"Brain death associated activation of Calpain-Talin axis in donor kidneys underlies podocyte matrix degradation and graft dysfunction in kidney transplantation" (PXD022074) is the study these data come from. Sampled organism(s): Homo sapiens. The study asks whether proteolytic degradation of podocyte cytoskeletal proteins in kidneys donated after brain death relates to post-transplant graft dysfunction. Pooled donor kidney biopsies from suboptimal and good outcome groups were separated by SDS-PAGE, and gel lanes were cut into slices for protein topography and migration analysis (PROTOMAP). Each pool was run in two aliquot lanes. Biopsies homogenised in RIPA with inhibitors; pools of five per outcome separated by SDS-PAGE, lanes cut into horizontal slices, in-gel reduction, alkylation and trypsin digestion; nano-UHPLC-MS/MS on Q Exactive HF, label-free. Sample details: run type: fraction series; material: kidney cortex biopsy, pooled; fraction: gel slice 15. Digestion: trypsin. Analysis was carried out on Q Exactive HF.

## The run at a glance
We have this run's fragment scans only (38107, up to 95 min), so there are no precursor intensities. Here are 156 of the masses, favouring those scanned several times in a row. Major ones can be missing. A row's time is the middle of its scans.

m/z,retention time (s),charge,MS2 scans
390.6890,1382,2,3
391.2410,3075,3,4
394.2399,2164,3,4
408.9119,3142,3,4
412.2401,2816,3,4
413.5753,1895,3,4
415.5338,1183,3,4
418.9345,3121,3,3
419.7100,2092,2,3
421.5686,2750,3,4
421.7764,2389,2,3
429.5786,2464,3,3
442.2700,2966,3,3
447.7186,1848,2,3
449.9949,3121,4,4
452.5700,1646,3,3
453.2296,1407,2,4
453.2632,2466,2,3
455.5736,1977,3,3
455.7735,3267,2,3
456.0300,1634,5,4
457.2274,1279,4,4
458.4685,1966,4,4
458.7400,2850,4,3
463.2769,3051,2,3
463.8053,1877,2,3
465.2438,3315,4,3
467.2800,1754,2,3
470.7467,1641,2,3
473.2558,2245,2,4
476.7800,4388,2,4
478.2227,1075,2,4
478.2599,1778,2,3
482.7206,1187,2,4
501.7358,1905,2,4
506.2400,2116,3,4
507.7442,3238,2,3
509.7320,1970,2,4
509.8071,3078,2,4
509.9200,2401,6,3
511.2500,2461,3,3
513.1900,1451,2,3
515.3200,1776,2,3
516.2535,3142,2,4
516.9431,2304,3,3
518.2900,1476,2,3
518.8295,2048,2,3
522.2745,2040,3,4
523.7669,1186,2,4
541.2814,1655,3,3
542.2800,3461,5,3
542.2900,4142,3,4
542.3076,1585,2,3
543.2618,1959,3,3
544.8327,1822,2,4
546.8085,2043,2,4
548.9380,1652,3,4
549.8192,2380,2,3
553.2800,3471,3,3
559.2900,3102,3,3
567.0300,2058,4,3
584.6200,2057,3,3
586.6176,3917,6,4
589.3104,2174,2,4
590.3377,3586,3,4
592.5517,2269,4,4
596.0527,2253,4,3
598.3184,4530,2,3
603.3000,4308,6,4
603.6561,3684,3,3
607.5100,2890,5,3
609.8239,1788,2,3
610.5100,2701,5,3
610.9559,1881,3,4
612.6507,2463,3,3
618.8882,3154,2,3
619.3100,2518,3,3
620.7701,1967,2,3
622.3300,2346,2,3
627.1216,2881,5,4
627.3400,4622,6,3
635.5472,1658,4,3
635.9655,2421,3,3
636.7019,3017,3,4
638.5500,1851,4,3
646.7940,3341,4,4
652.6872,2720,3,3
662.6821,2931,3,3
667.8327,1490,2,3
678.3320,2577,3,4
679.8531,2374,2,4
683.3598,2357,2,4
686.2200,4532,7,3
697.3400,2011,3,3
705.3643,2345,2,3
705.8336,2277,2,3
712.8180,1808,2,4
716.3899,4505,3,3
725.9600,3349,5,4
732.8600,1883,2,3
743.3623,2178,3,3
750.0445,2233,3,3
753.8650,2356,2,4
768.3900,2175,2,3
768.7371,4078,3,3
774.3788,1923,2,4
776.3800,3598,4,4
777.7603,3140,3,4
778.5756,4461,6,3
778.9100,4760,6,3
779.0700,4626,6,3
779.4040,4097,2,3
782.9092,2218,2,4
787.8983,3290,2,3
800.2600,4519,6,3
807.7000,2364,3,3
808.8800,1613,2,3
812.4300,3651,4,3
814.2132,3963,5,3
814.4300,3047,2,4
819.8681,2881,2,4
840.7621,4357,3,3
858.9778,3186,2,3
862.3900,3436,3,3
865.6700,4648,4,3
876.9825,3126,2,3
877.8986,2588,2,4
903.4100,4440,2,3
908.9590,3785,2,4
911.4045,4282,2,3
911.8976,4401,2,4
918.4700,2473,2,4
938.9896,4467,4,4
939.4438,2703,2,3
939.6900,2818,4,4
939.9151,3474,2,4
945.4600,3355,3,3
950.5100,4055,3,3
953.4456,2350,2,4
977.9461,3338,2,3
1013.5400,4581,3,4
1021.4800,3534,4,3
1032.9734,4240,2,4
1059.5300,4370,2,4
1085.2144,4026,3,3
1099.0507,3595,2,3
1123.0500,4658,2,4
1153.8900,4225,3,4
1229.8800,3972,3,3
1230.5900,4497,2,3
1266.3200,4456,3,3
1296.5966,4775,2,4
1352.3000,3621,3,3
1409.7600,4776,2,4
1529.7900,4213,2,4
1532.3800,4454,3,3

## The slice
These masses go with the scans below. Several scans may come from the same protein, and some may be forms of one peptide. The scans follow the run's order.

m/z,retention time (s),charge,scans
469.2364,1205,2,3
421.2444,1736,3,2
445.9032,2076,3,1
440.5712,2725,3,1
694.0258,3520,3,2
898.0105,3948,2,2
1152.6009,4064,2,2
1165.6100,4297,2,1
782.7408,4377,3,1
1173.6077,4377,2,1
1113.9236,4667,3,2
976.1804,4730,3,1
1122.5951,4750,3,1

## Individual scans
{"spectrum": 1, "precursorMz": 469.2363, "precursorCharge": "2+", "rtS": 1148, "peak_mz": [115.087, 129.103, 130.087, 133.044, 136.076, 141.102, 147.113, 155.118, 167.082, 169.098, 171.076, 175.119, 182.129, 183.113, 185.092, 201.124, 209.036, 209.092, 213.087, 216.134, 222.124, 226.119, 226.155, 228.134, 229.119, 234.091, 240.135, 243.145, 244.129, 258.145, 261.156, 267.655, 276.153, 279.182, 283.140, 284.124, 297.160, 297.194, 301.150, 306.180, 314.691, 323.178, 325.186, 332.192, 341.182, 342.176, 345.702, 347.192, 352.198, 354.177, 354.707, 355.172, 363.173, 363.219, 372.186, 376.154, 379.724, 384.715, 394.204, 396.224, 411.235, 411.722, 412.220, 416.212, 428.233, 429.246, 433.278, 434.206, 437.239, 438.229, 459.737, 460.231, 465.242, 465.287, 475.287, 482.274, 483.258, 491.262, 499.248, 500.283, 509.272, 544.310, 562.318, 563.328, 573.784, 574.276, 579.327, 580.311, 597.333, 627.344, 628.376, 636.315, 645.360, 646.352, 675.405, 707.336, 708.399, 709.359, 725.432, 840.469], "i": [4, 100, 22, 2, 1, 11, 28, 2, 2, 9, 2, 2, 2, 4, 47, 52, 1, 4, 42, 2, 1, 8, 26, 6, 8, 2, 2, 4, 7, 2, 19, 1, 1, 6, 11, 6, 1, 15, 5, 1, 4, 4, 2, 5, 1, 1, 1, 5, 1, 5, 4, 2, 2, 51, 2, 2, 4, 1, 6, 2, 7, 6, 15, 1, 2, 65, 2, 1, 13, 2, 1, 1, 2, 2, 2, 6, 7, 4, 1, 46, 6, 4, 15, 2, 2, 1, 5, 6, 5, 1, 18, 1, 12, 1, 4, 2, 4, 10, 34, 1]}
Fragment matches:
  147.113 y1 +K
  276.153 y2 +E
  347.192 y3 +A
  475.287 y4 +K
  562.318 y5 +S
  709.359 y6 +M(+15.99)
  411.722 y7^2 +L
  229.119 b2 +DL
  376.154 b3 +M(+15.99)
  129.103 y1-H2O
  130.087 y1-NH3
  258.145 y2-H2O
  544.310 y5-H2O
  645.360 y6-CH4SO
  379.724 y7-CH4SO^2
  201.124 a2
  437.239 prec-CH4SO^2
  460.231 prec-H2O^2
Ranking:
* DLM(+15.99)SKAEK	near certain
Source protein: Phosphoglycerate kinase 1 (PGK1, P00558)

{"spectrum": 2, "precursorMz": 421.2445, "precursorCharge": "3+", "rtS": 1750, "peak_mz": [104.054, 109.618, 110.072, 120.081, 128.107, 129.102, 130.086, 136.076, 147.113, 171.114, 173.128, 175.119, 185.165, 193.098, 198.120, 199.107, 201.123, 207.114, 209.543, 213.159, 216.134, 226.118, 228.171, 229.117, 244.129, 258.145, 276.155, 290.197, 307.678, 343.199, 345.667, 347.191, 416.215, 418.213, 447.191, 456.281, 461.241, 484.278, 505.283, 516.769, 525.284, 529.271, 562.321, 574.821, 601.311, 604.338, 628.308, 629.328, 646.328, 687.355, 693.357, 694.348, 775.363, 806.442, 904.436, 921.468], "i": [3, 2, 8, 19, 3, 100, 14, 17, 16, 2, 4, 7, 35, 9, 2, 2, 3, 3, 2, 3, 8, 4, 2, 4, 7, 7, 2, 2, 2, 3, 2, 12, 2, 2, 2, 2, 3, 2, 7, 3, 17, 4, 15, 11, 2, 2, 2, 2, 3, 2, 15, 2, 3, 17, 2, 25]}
Against scan 1, this peptide measures about 324.25 Da heavier. Recurring here: that scan's y1, y2, y3 and y5.
Fragment matches:
  147.113 y1 +K
  276.155 y2 +E
  347.191 y3 +A
  562.321 y5 +SK
  693.357 y6 +M
  806.442 y7 +L
  921.468 y8 +D
  461.241 y8^2
  525.284 y9^2 +K
  574.821 y10^2 +V
  213.159 b2 +IV
  456.281 b4 +KD
  129.102 y1-H2O
  130.086 y1-NH3
  258.145 y2-H2O
  904.436 y8-NH3
  516.769 y9-NH3^2
  185.165 a2
  201.123 DL-CO internal
  216.134 SK internal
  228.171 VK internal
  229.117 DL internal
  244.129 KD internal
  343.199 VKD internal
  416.215 SKAE internal
  418.213 MSKA internal
  447.191 DLMS internal
  104.054 imm. M
Ranking:
* IVKDLMSKAEK	near certain
Source protein: Phosphoglycerate kinase 1 (PGK1, P00558)

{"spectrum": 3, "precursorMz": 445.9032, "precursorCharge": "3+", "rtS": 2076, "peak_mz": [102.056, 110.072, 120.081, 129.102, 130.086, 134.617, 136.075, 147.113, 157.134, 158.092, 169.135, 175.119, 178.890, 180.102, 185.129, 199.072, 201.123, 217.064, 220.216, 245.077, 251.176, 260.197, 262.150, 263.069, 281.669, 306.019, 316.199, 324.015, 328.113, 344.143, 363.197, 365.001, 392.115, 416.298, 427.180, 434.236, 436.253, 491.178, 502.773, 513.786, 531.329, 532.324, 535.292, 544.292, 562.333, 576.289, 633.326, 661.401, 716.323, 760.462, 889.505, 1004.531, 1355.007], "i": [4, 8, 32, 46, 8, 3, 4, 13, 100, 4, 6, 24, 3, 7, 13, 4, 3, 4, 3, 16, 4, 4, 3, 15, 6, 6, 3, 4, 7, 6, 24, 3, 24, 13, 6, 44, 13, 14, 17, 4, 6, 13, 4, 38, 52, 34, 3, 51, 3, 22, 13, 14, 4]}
Fragment matches:
  175.119 y1 +R
  262.150 y2 +S
  363.197 y3 +T
  434.236 y4 +A
  562.333 y5 +K
  281.669 y5^2
  661.401 y6 +V
  760.462 y7 +V
  889.505 y8 +E
  1004.531 y9 +D
  502.773 y9^2
  576.289 y10^2 +M(+15.99)
  185.129 b2 +AL
  158.092 y1-NH3
  436.253 y8-H2O^2
  544.292 y10-CH4SO^2
  157.134 a2
  245.077 DE internal
  263.069 M(+15.99)D internal
  344.143 DEV internal
  392.115 M(+15.99)DE internal
  491.178 M(+15.99)DEV internal
  102.056 imm. E
Ranking:
* ALM(+15.99)DEVVKATSR	near certain
Source protein: Phosphoglycerate kinase 1 (PGK1, P00558)

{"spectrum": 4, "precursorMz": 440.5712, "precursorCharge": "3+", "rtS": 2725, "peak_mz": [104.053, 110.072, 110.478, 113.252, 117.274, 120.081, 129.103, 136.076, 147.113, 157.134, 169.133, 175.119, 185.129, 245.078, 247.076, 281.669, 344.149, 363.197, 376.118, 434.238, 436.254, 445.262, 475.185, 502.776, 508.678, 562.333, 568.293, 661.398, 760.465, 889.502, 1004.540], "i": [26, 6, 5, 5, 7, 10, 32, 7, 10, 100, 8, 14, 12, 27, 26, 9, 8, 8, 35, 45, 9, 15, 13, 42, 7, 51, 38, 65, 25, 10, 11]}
Compared with scan 3, this peptide measures about 16.00 Da lighter. Recurring here: that scan's y4, y5, y5^2, y6, y7, y8, y9 and y9^2. Moved by the same mass, divided by the ion's charge: scan 3's y10^2 to 568.293.
Fragment matches:
  175.119 y1 +R
  363.197 y3 +TS
  434.238 y4 +A
  562.333 y5 +K
  281.669 y5^2
  661.398 y6 +V
  760.465 y7 +V
  889.502 y8 +E
  445.262 y8^2
  1004.540 y9 +D
  502.776 y9^2
  568.293 y10^2 +M
  185.129 b2 +AL
  436.254 y8-H2O^2
  157.134 a2
  245.078 DE internal
  247.076 MD internal
  376.118 MDE internal
  475.185 MDEV internal
  104.053 imm. M
Ranking:
* ALMDEVVKATSR	near certain
Source protein: Phosphoglycerate kinase 1 (PGK1, P00558)

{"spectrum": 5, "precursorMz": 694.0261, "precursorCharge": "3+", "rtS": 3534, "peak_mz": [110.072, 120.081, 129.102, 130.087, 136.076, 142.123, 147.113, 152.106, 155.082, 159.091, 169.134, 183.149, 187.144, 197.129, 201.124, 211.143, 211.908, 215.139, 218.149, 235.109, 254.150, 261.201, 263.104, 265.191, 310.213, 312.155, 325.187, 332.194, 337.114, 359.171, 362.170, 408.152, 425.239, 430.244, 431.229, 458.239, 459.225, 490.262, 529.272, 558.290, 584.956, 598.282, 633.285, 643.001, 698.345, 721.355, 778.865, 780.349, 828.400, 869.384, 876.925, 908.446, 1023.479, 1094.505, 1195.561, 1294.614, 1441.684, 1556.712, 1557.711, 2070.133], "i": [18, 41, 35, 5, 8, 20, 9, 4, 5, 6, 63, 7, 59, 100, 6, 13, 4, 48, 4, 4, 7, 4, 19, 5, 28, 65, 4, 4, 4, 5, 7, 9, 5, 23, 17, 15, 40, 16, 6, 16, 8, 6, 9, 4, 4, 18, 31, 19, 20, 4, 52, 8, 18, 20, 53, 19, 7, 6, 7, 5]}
Fragment matches:
  147.113 y1 +K
  218.149 y2 +A
  332.194 y3 +N
  633.285 y5 +D(+57.02)E
  780.349 y6 +F
  908.446 y7 +K
  1023.479 y8 +D
  1094.505 y9 +A
  1195.561 y10 +T
  598.282 y10^2
  1294.614 y11 +V
  1441.684 y12 +F
  721.355 y12^2
  1556.712 y13 +D
  778.865 y13^2
  828.400 y14^2 +V
  876.925 y15^2 +P
  584.956 y15^3
  215.139 b2 +IT
  129.102 y1-H2O
  130.087 y1-NH3
  201.124 y2-NH3
  197.129 b2-H2O
  310.213 b3-H2O
  187.144 a2
  183.149 LP-CO internal
  211.143 LP internal
  235.109 DF-CO internal
  263.104 DF internal
  312.155 PVD internal
  362.170 VDF internal
  425.239 LPVD internal
  459.225 PVDF internal
  558.290 PVDFV internal
  120.081 imm. F
  1557.711 y13+i
Ranking:
* ITLPVDFVTADKFD(+57.02)ENAK	toss-up
* ITLPVDFVTADKFDE(+57.02)NAK	long shot
Localization is not certain.
Source protein: Phosphoglycerate kinase 1 (PGK1, P00558), if the peptide is right

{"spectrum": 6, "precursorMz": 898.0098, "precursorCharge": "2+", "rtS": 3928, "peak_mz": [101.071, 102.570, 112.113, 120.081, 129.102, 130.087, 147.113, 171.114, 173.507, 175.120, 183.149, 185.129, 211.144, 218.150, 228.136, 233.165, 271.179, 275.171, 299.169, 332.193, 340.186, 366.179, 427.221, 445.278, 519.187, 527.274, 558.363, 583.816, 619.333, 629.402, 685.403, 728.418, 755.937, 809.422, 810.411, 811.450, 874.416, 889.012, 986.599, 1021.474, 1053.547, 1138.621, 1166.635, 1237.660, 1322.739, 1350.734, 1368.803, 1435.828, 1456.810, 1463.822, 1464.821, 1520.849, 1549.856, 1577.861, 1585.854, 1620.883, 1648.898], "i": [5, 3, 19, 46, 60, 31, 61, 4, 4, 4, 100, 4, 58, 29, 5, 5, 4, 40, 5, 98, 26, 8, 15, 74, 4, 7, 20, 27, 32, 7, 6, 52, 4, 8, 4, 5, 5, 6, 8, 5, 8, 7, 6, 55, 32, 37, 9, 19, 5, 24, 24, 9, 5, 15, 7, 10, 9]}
Fragment matches:
  147.113 y1 +K
  218.150 y2 +A
  275.171 y3 +G
  332.193 y4 +G
  445.278 y5 +L
  558.363 y6 +I
  629.402 y7 +A
  986.599 y10 +PFL
  1368.803 y13 +PER
  728.418 y14^2 +S
  211.144 b2 +(+26.02)-AL
  340.186 b3 +E
  427.221 b4 +S
  809.422 b7 +PER
  1053.547 b9 +PF
  527.274 b9^2
  1166.635 b10 +L
  583.816 b10^2
  1237.660 b11 +A
  619.333 b11^2
  1350.734 b12 +I
  1463.822 b13 +L
  1520.849 b14 +G
  1577.861 b15 +G
  1648.898 b16 +A
  129.102 y1-H2O
  130.087 y1-NH3
  183.149 a2
  1138.621 a10
  1322.739 a12
  1435.828 a13
  889.012 prec-H2O^2
  171.114 LG internal
  185.129 LA internal
  228.136 LGG internal
  120.081 imm. F
  1464.821 b13+i
Ranking:
* (+26.02)-ALESPERPFLAILGGAK	likely
Source protein: Phosphoglycerate kinase 1 (PGK1, P00558), if the peptide is right

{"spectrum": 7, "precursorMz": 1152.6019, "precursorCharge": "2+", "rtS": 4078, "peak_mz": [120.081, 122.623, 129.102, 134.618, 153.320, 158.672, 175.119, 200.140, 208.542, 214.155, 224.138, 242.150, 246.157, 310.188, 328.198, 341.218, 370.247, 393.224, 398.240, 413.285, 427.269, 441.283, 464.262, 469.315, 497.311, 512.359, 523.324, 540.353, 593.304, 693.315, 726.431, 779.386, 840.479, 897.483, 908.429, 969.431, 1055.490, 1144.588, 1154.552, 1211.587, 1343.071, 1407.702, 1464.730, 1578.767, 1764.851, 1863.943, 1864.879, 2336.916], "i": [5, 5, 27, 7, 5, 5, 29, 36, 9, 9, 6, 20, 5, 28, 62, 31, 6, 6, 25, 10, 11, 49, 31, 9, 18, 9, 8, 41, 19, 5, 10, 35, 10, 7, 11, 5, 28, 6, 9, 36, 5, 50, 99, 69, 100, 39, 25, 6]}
Fragment matches:
  175.119 y1 +R
  246.157 y2 +A
  393.224 y3 +F
  464.262 y4 +A
  593.304 y5 +E
  779.386 y6 +W
  908.429 y7 +E
  1055.490 y8 +F
  1154.552 y9 +V
  1211.587 y10 +G
  1407.702 y12 +PV
  1464.730 y13 +G
  1578.767 y14 +N
  1764.851 y15 +W
  1863.943 y16 +V
  200.140 b2 +AK
  328.198 b3 +Q
  441.283 b4 +I
  540.353 b5 +V
  726.431 b6 +W
  840.479 b7 +N
  897.483 b8 +G
  310.188 b3-H2O
  523.324 b5-NH3
  413.285 a4
  512.359 a5
  214.155 QI-CO internal
  242.150 QI internal
  341.218 QIV internal
  370.247 KQI internal
  469.315 KQIV internal
  120.081 imm. F
Ranking:
* AKQIVWNGPVGVFEWEAFAR	near certain
Source protein: Phosphoglycerate kinase 1 (PGK1, P00558)

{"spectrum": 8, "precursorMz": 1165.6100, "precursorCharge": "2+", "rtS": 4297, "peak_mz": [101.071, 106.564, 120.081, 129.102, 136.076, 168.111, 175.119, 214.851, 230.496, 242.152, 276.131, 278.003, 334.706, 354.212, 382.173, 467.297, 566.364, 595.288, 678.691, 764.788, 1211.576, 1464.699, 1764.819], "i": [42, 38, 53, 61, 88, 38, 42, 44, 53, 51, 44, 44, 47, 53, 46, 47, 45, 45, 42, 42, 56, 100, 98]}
Fragment matches:
  175.119 y1 +R
  1211.576 y10
  1464.699 y13 +GPV
  1764.819 y15 +WN
  354.212 b3 +(+26.02)-AKQ
  467.297 b4 +I
  566.364 b5 +V
  101.071 imm. Q
  120.081 imm. F
Ranking:
* (+26.02)-AKQIVWNGPVGVFEWEAFAR	long shot
Source protein: Phosphoglycerate kinase 1 (PGK1, P00558), if the peptide is right

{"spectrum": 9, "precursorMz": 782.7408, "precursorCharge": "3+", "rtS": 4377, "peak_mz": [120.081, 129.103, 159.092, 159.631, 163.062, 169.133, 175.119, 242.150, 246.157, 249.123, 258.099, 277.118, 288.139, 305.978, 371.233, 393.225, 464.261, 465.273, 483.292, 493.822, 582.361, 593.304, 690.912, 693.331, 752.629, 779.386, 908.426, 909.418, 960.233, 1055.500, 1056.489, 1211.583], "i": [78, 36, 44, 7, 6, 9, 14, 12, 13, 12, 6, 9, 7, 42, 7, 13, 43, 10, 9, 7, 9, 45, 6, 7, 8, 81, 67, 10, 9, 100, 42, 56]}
Against scan 7, the neutral mass is about 42.01 Da heavier. The peaks in common include scan 7's y2, y3, y4, y5, y6, y7, y8 and y10. Moved by the same mass: that scan's b2 to 242.150, b4 to 483.292, b5 to 582.361.
Fragment matches:
  175.119 y1 +R
  246.157 y2 +A
  393.225 y3 +F
  464.261 y4 +A
  593.304 y5 +E
  779.386 y6 +W
  908.426 y7 +E
  1055.500 y8 +F
  1211.583 y10 +GV
  242.150 b2 +(+42.01)-AK
  483.292 b4 +QI
  582.361 b5 +V
  249.123 FE-CO internal
  277.118 FE internal
  120.081 imm. F
  159.092 imm. W
Ranking:
* (+42.01)-AKQIVWNGPVGVFEWEAFAR	likely
* AK(+42.01)QIVWNGPVGVFEWEAFAR	long shot
Localization is not certain.
Source protein: Phosphoglycerate kinase 1 (PGK1, P00558)

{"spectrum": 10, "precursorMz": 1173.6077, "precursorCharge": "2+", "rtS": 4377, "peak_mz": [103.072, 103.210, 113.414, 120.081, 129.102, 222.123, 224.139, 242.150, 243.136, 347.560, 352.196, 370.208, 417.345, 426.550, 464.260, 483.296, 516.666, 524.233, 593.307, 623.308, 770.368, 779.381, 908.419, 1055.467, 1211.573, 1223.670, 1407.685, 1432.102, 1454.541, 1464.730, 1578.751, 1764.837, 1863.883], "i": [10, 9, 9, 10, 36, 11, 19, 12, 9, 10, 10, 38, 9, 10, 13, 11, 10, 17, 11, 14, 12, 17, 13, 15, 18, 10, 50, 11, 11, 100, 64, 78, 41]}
Against scan 7, the neutral mass is about 42.01 Da heavier. The peaks in common include scan 7's y5, y6, y7, y10, y12, y13, y14 and y15. Shifted by that mass: scan 7's b2 to 242.150, b3 to 370.208, b4 to 483.296.
Fragment matches:
  464.260 y4
  593.307 y5 +E
  779.381 y6 +W
  908.419 y7 +E
  1211.573 y10 +GVF
  1407.685 y12 +PV
  1464.730 y13 +G
  1578.751 y14 +N
  1764.837 y15 +W
  1863.883 y16 +V
  242.150 b2 +(+42.01)-AK
  370.208 b3 +Q
  483.296 b4 +I
  224.139 b2-H2O
  352.196 b3-H2O
  120.081 imm. F
Ranking:
* (+42.01)-AKQIVWNGPVGVFEWEAFAR	likely
* AK(+42.01)QIVWNGPVGVFEWEAFAR	long shot
Localization is not certain.
Source protein: Phosphoglycerate kinase 1 (PGK1, P00558)

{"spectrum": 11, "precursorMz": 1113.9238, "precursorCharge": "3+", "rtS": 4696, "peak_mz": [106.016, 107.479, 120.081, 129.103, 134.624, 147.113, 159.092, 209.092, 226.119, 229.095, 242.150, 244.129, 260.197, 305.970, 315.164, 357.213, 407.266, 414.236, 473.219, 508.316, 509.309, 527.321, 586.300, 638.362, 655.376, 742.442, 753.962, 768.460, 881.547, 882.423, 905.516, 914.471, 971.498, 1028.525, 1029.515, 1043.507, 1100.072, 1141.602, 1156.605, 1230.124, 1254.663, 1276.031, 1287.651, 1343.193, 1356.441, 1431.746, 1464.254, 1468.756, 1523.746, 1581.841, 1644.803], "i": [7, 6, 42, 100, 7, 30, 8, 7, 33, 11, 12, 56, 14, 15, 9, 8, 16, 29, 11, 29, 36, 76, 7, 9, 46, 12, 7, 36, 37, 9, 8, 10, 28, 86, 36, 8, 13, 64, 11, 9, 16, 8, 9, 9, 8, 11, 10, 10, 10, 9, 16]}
Fragment matches:
  147.113 y1 +K
  260.197 y2 +L
  407.266 y3 +F
  508.316 y4 +T
  914.471 y8
  971.498 y9 +G
  1028.525 y10 +G
  1141.602 y11 +I
  1644.803 y15
  1230.124 y22^2
  414.236 b4
  527.321 b5 +I
  655.376 b6 +Q
  768.460 b7 +L
  881.547 b8 +I
  1468.756 b13
  905.516 b16^2 +KVN
  1100.072 b19^2 +EM(+15.99)I
  1156.605 b20^2 +I
  1343.193 b25^2
  129.103 y1-H2O
  509.309 b5-H2O
  638.362 b6-NH3
  229.095 NN internal
  242.150 IQ internal
  244.129 DK internal
  315.164 ADK internal
  357.213 DKI internal
  473.219 INNM internal
  120.081 imm. F
Ranking:
* VADKIQLINNMLDKVNEM(+15.99)IIGGGMAFTFLK	very likely
* VADKIQLINNM(+15.99)LDKVNEMIIGGGMAFTFLK	long shot
Localization is not certain.
Source protein: Phosphoglycerate kinase 1 (PGK1, P00558)

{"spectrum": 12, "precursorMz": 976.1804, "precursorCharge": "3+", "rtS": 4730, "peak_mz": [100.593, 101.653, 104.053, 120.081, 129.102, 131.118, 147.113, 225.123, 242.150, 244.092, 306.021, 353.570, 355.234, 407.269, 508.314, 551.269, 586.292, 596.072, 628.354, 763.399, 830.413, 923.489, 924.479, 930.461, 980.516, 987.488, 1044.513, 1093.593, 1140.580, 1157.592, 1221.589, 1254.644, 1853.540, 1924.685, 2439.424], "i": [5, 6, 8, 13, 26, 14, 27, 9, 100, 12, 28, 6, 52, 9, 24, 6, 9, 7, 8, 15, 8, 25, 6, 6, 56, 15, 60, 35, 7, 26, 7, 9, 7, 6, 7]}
Against scan 11, the neutral mass is about 413.23 Da lighter. The peaks in common include that scan's y1, y3 and y4. Moved by the same mass: scan 11's b6 to 242.150 (b2 here), b7 to 355.234 (b3 here).
Fragment matches:
  147.113 y1 +K
  407.269 y3 +FL
  508.314 y4 +T
  930.461 y8
  987.488 y9 +G
  1044.513 y10 +G
  1157.592 y11 +I
  242.150 b2 +IQ
  355.234 b3 +L
  763.399 b13^2
  129.102 y1-H2O
  980.516 y10-CH4SO
  1140.580 y11-NH3
  1221.589 y22-NH3^2
  225.123 b2-NH3
  923.489 b8-NH3
  244.092 NE internal
  104.053 imm. M
  120.081 imm. F
Ranking:
* IQLINNMLDKVNEMIIGGGM(+15.99)AFTFLK	very likely
Source protein: Phosphoglycerate kinase 1 (PGK1, P00558)

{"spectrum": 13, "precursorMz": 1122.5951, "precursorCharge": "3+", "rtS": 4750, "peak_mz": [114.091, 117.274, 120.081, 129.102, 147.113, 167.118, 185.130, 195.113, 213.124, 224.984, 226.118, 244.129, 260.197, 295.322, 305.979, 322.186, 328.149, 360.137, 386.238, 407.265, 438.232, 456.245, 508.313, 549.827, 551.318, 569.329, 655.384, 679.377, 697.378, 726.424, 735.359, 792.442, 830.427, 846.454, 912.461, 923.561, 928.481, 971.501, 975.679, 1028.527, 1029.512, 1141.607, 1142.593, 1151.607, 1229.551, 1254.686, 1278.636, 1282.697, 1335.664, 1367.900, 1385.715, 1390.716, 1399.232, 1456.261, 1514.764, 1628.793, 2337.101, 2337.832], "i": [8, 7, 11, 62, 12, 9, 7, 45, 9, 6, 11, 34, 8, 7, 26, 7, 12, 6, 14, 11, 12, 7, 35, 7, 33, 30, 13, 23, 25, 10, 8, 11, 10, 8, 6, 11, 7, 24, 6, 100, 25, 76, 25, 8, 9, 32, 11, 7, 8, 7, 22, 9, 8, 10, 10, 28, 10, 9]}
Against scan 11, the neutral mass is about 26.01 Da heavier. The peaks in common include scan 11's y1, y2, y3, y4, y9, y10 and y11.
Fragment matches:
  147.113 y1 +K
  260.197 y2 +L
  407.265 y3 +F
  508.313 y4 +T
  655.384 y5 +F
  726.424 y6 +A
  971.501 y9 +GGM
  1028.527 y10 +G
  1141.607 y11 +I
  1254.686 y12 +I
  1385.715 y13 +M
  1514.764 y14 +E
  1628.793 y15 +N
  928.481 y17^2 +KV
  1278.636 y23^2
  1399.232 y25^2 +QL
  213.124 b2 +(+42.01)-VA
  328.149 b3 +D
  456.245 b4 +K
  569.329 b5 +I
  697.378 b6 +Q
  923.561 b8 +LI
  1282.697 b11 +NNM
  129.102 y1-H2O
  1390.716 y25-NH3^2
  195.113 b2-H2O
  438.232 b4-H2O
  551.318 b5-H2O
  679.377 b6-H2O
  114.091 a1
  185.130 a2
  244.129 DK internal
  360.137 NNM internal
  120.081 imm. F
Ranking:
* (+42.01)-VADKIQLINNMLDKVNEMIIGGGMAFTFLK	very likely
Source protein: Phosphoglycerate kinase 1 (PGK1, P00558)

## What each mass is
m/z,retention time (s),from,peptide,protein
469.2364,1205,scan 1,DLM(+15.99)SKAEK,PGK1
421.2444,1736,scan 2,IVKDLMSKAEK,PGK1
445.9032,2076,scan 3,ALM(+15.99)DEVVKATSR,PGK1
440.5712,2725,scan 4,ALMDEVVKATSR,PGK1
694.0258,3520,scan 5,ITLPVDFVTADKFD(+57.02)ENAK (only a guess),"PGK1, if the peptide is right"
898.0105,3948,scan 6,(+26.02)-ALESPERPFLAILGGAK (uncertain),"PGK1, if the peptide is right"
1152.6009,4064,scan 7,AKQIVWNGPVGVFEWEAFAR,PGK1
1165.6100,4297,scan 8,(+26.02)-AKQIVWNGPVGVFEWEAFAR (only a guess),"PGK1, if the peptide is right"
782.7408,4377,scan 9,(+42.01)-AKQIVWNGPVGVFEWEAFAR (site uncertain),PGK1
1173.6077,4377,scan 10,(+42.01)-AKQIVWNGPVGVFEWEAFAR (site uncertain),PGK1
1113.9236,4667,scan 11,VADKIQLINNMLDKVNEM(+15.99)IIGGGMAFTFLK (site uncertain),PGK1
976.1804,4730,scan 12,IQLINNMLDKVNEMIIGGGM(+15.99)AFTFLK,PGK1
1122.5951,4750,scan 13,(+42.01)-VADKIQLINNMLDKVNEMIIGGGMAFTFLK,PGK1

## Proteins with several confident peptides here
- Scans 1, 2, 3, 4, 7, 9, 10, 11, 12 and 13: 6 peptides of Phosphoglycerate kinase 1 (PGK1, P00558). These scans cover residues 217-246, 265-275, 331-350 and 354-365 of its 417 residues. Scans 5, 6 and 8 may belong here too.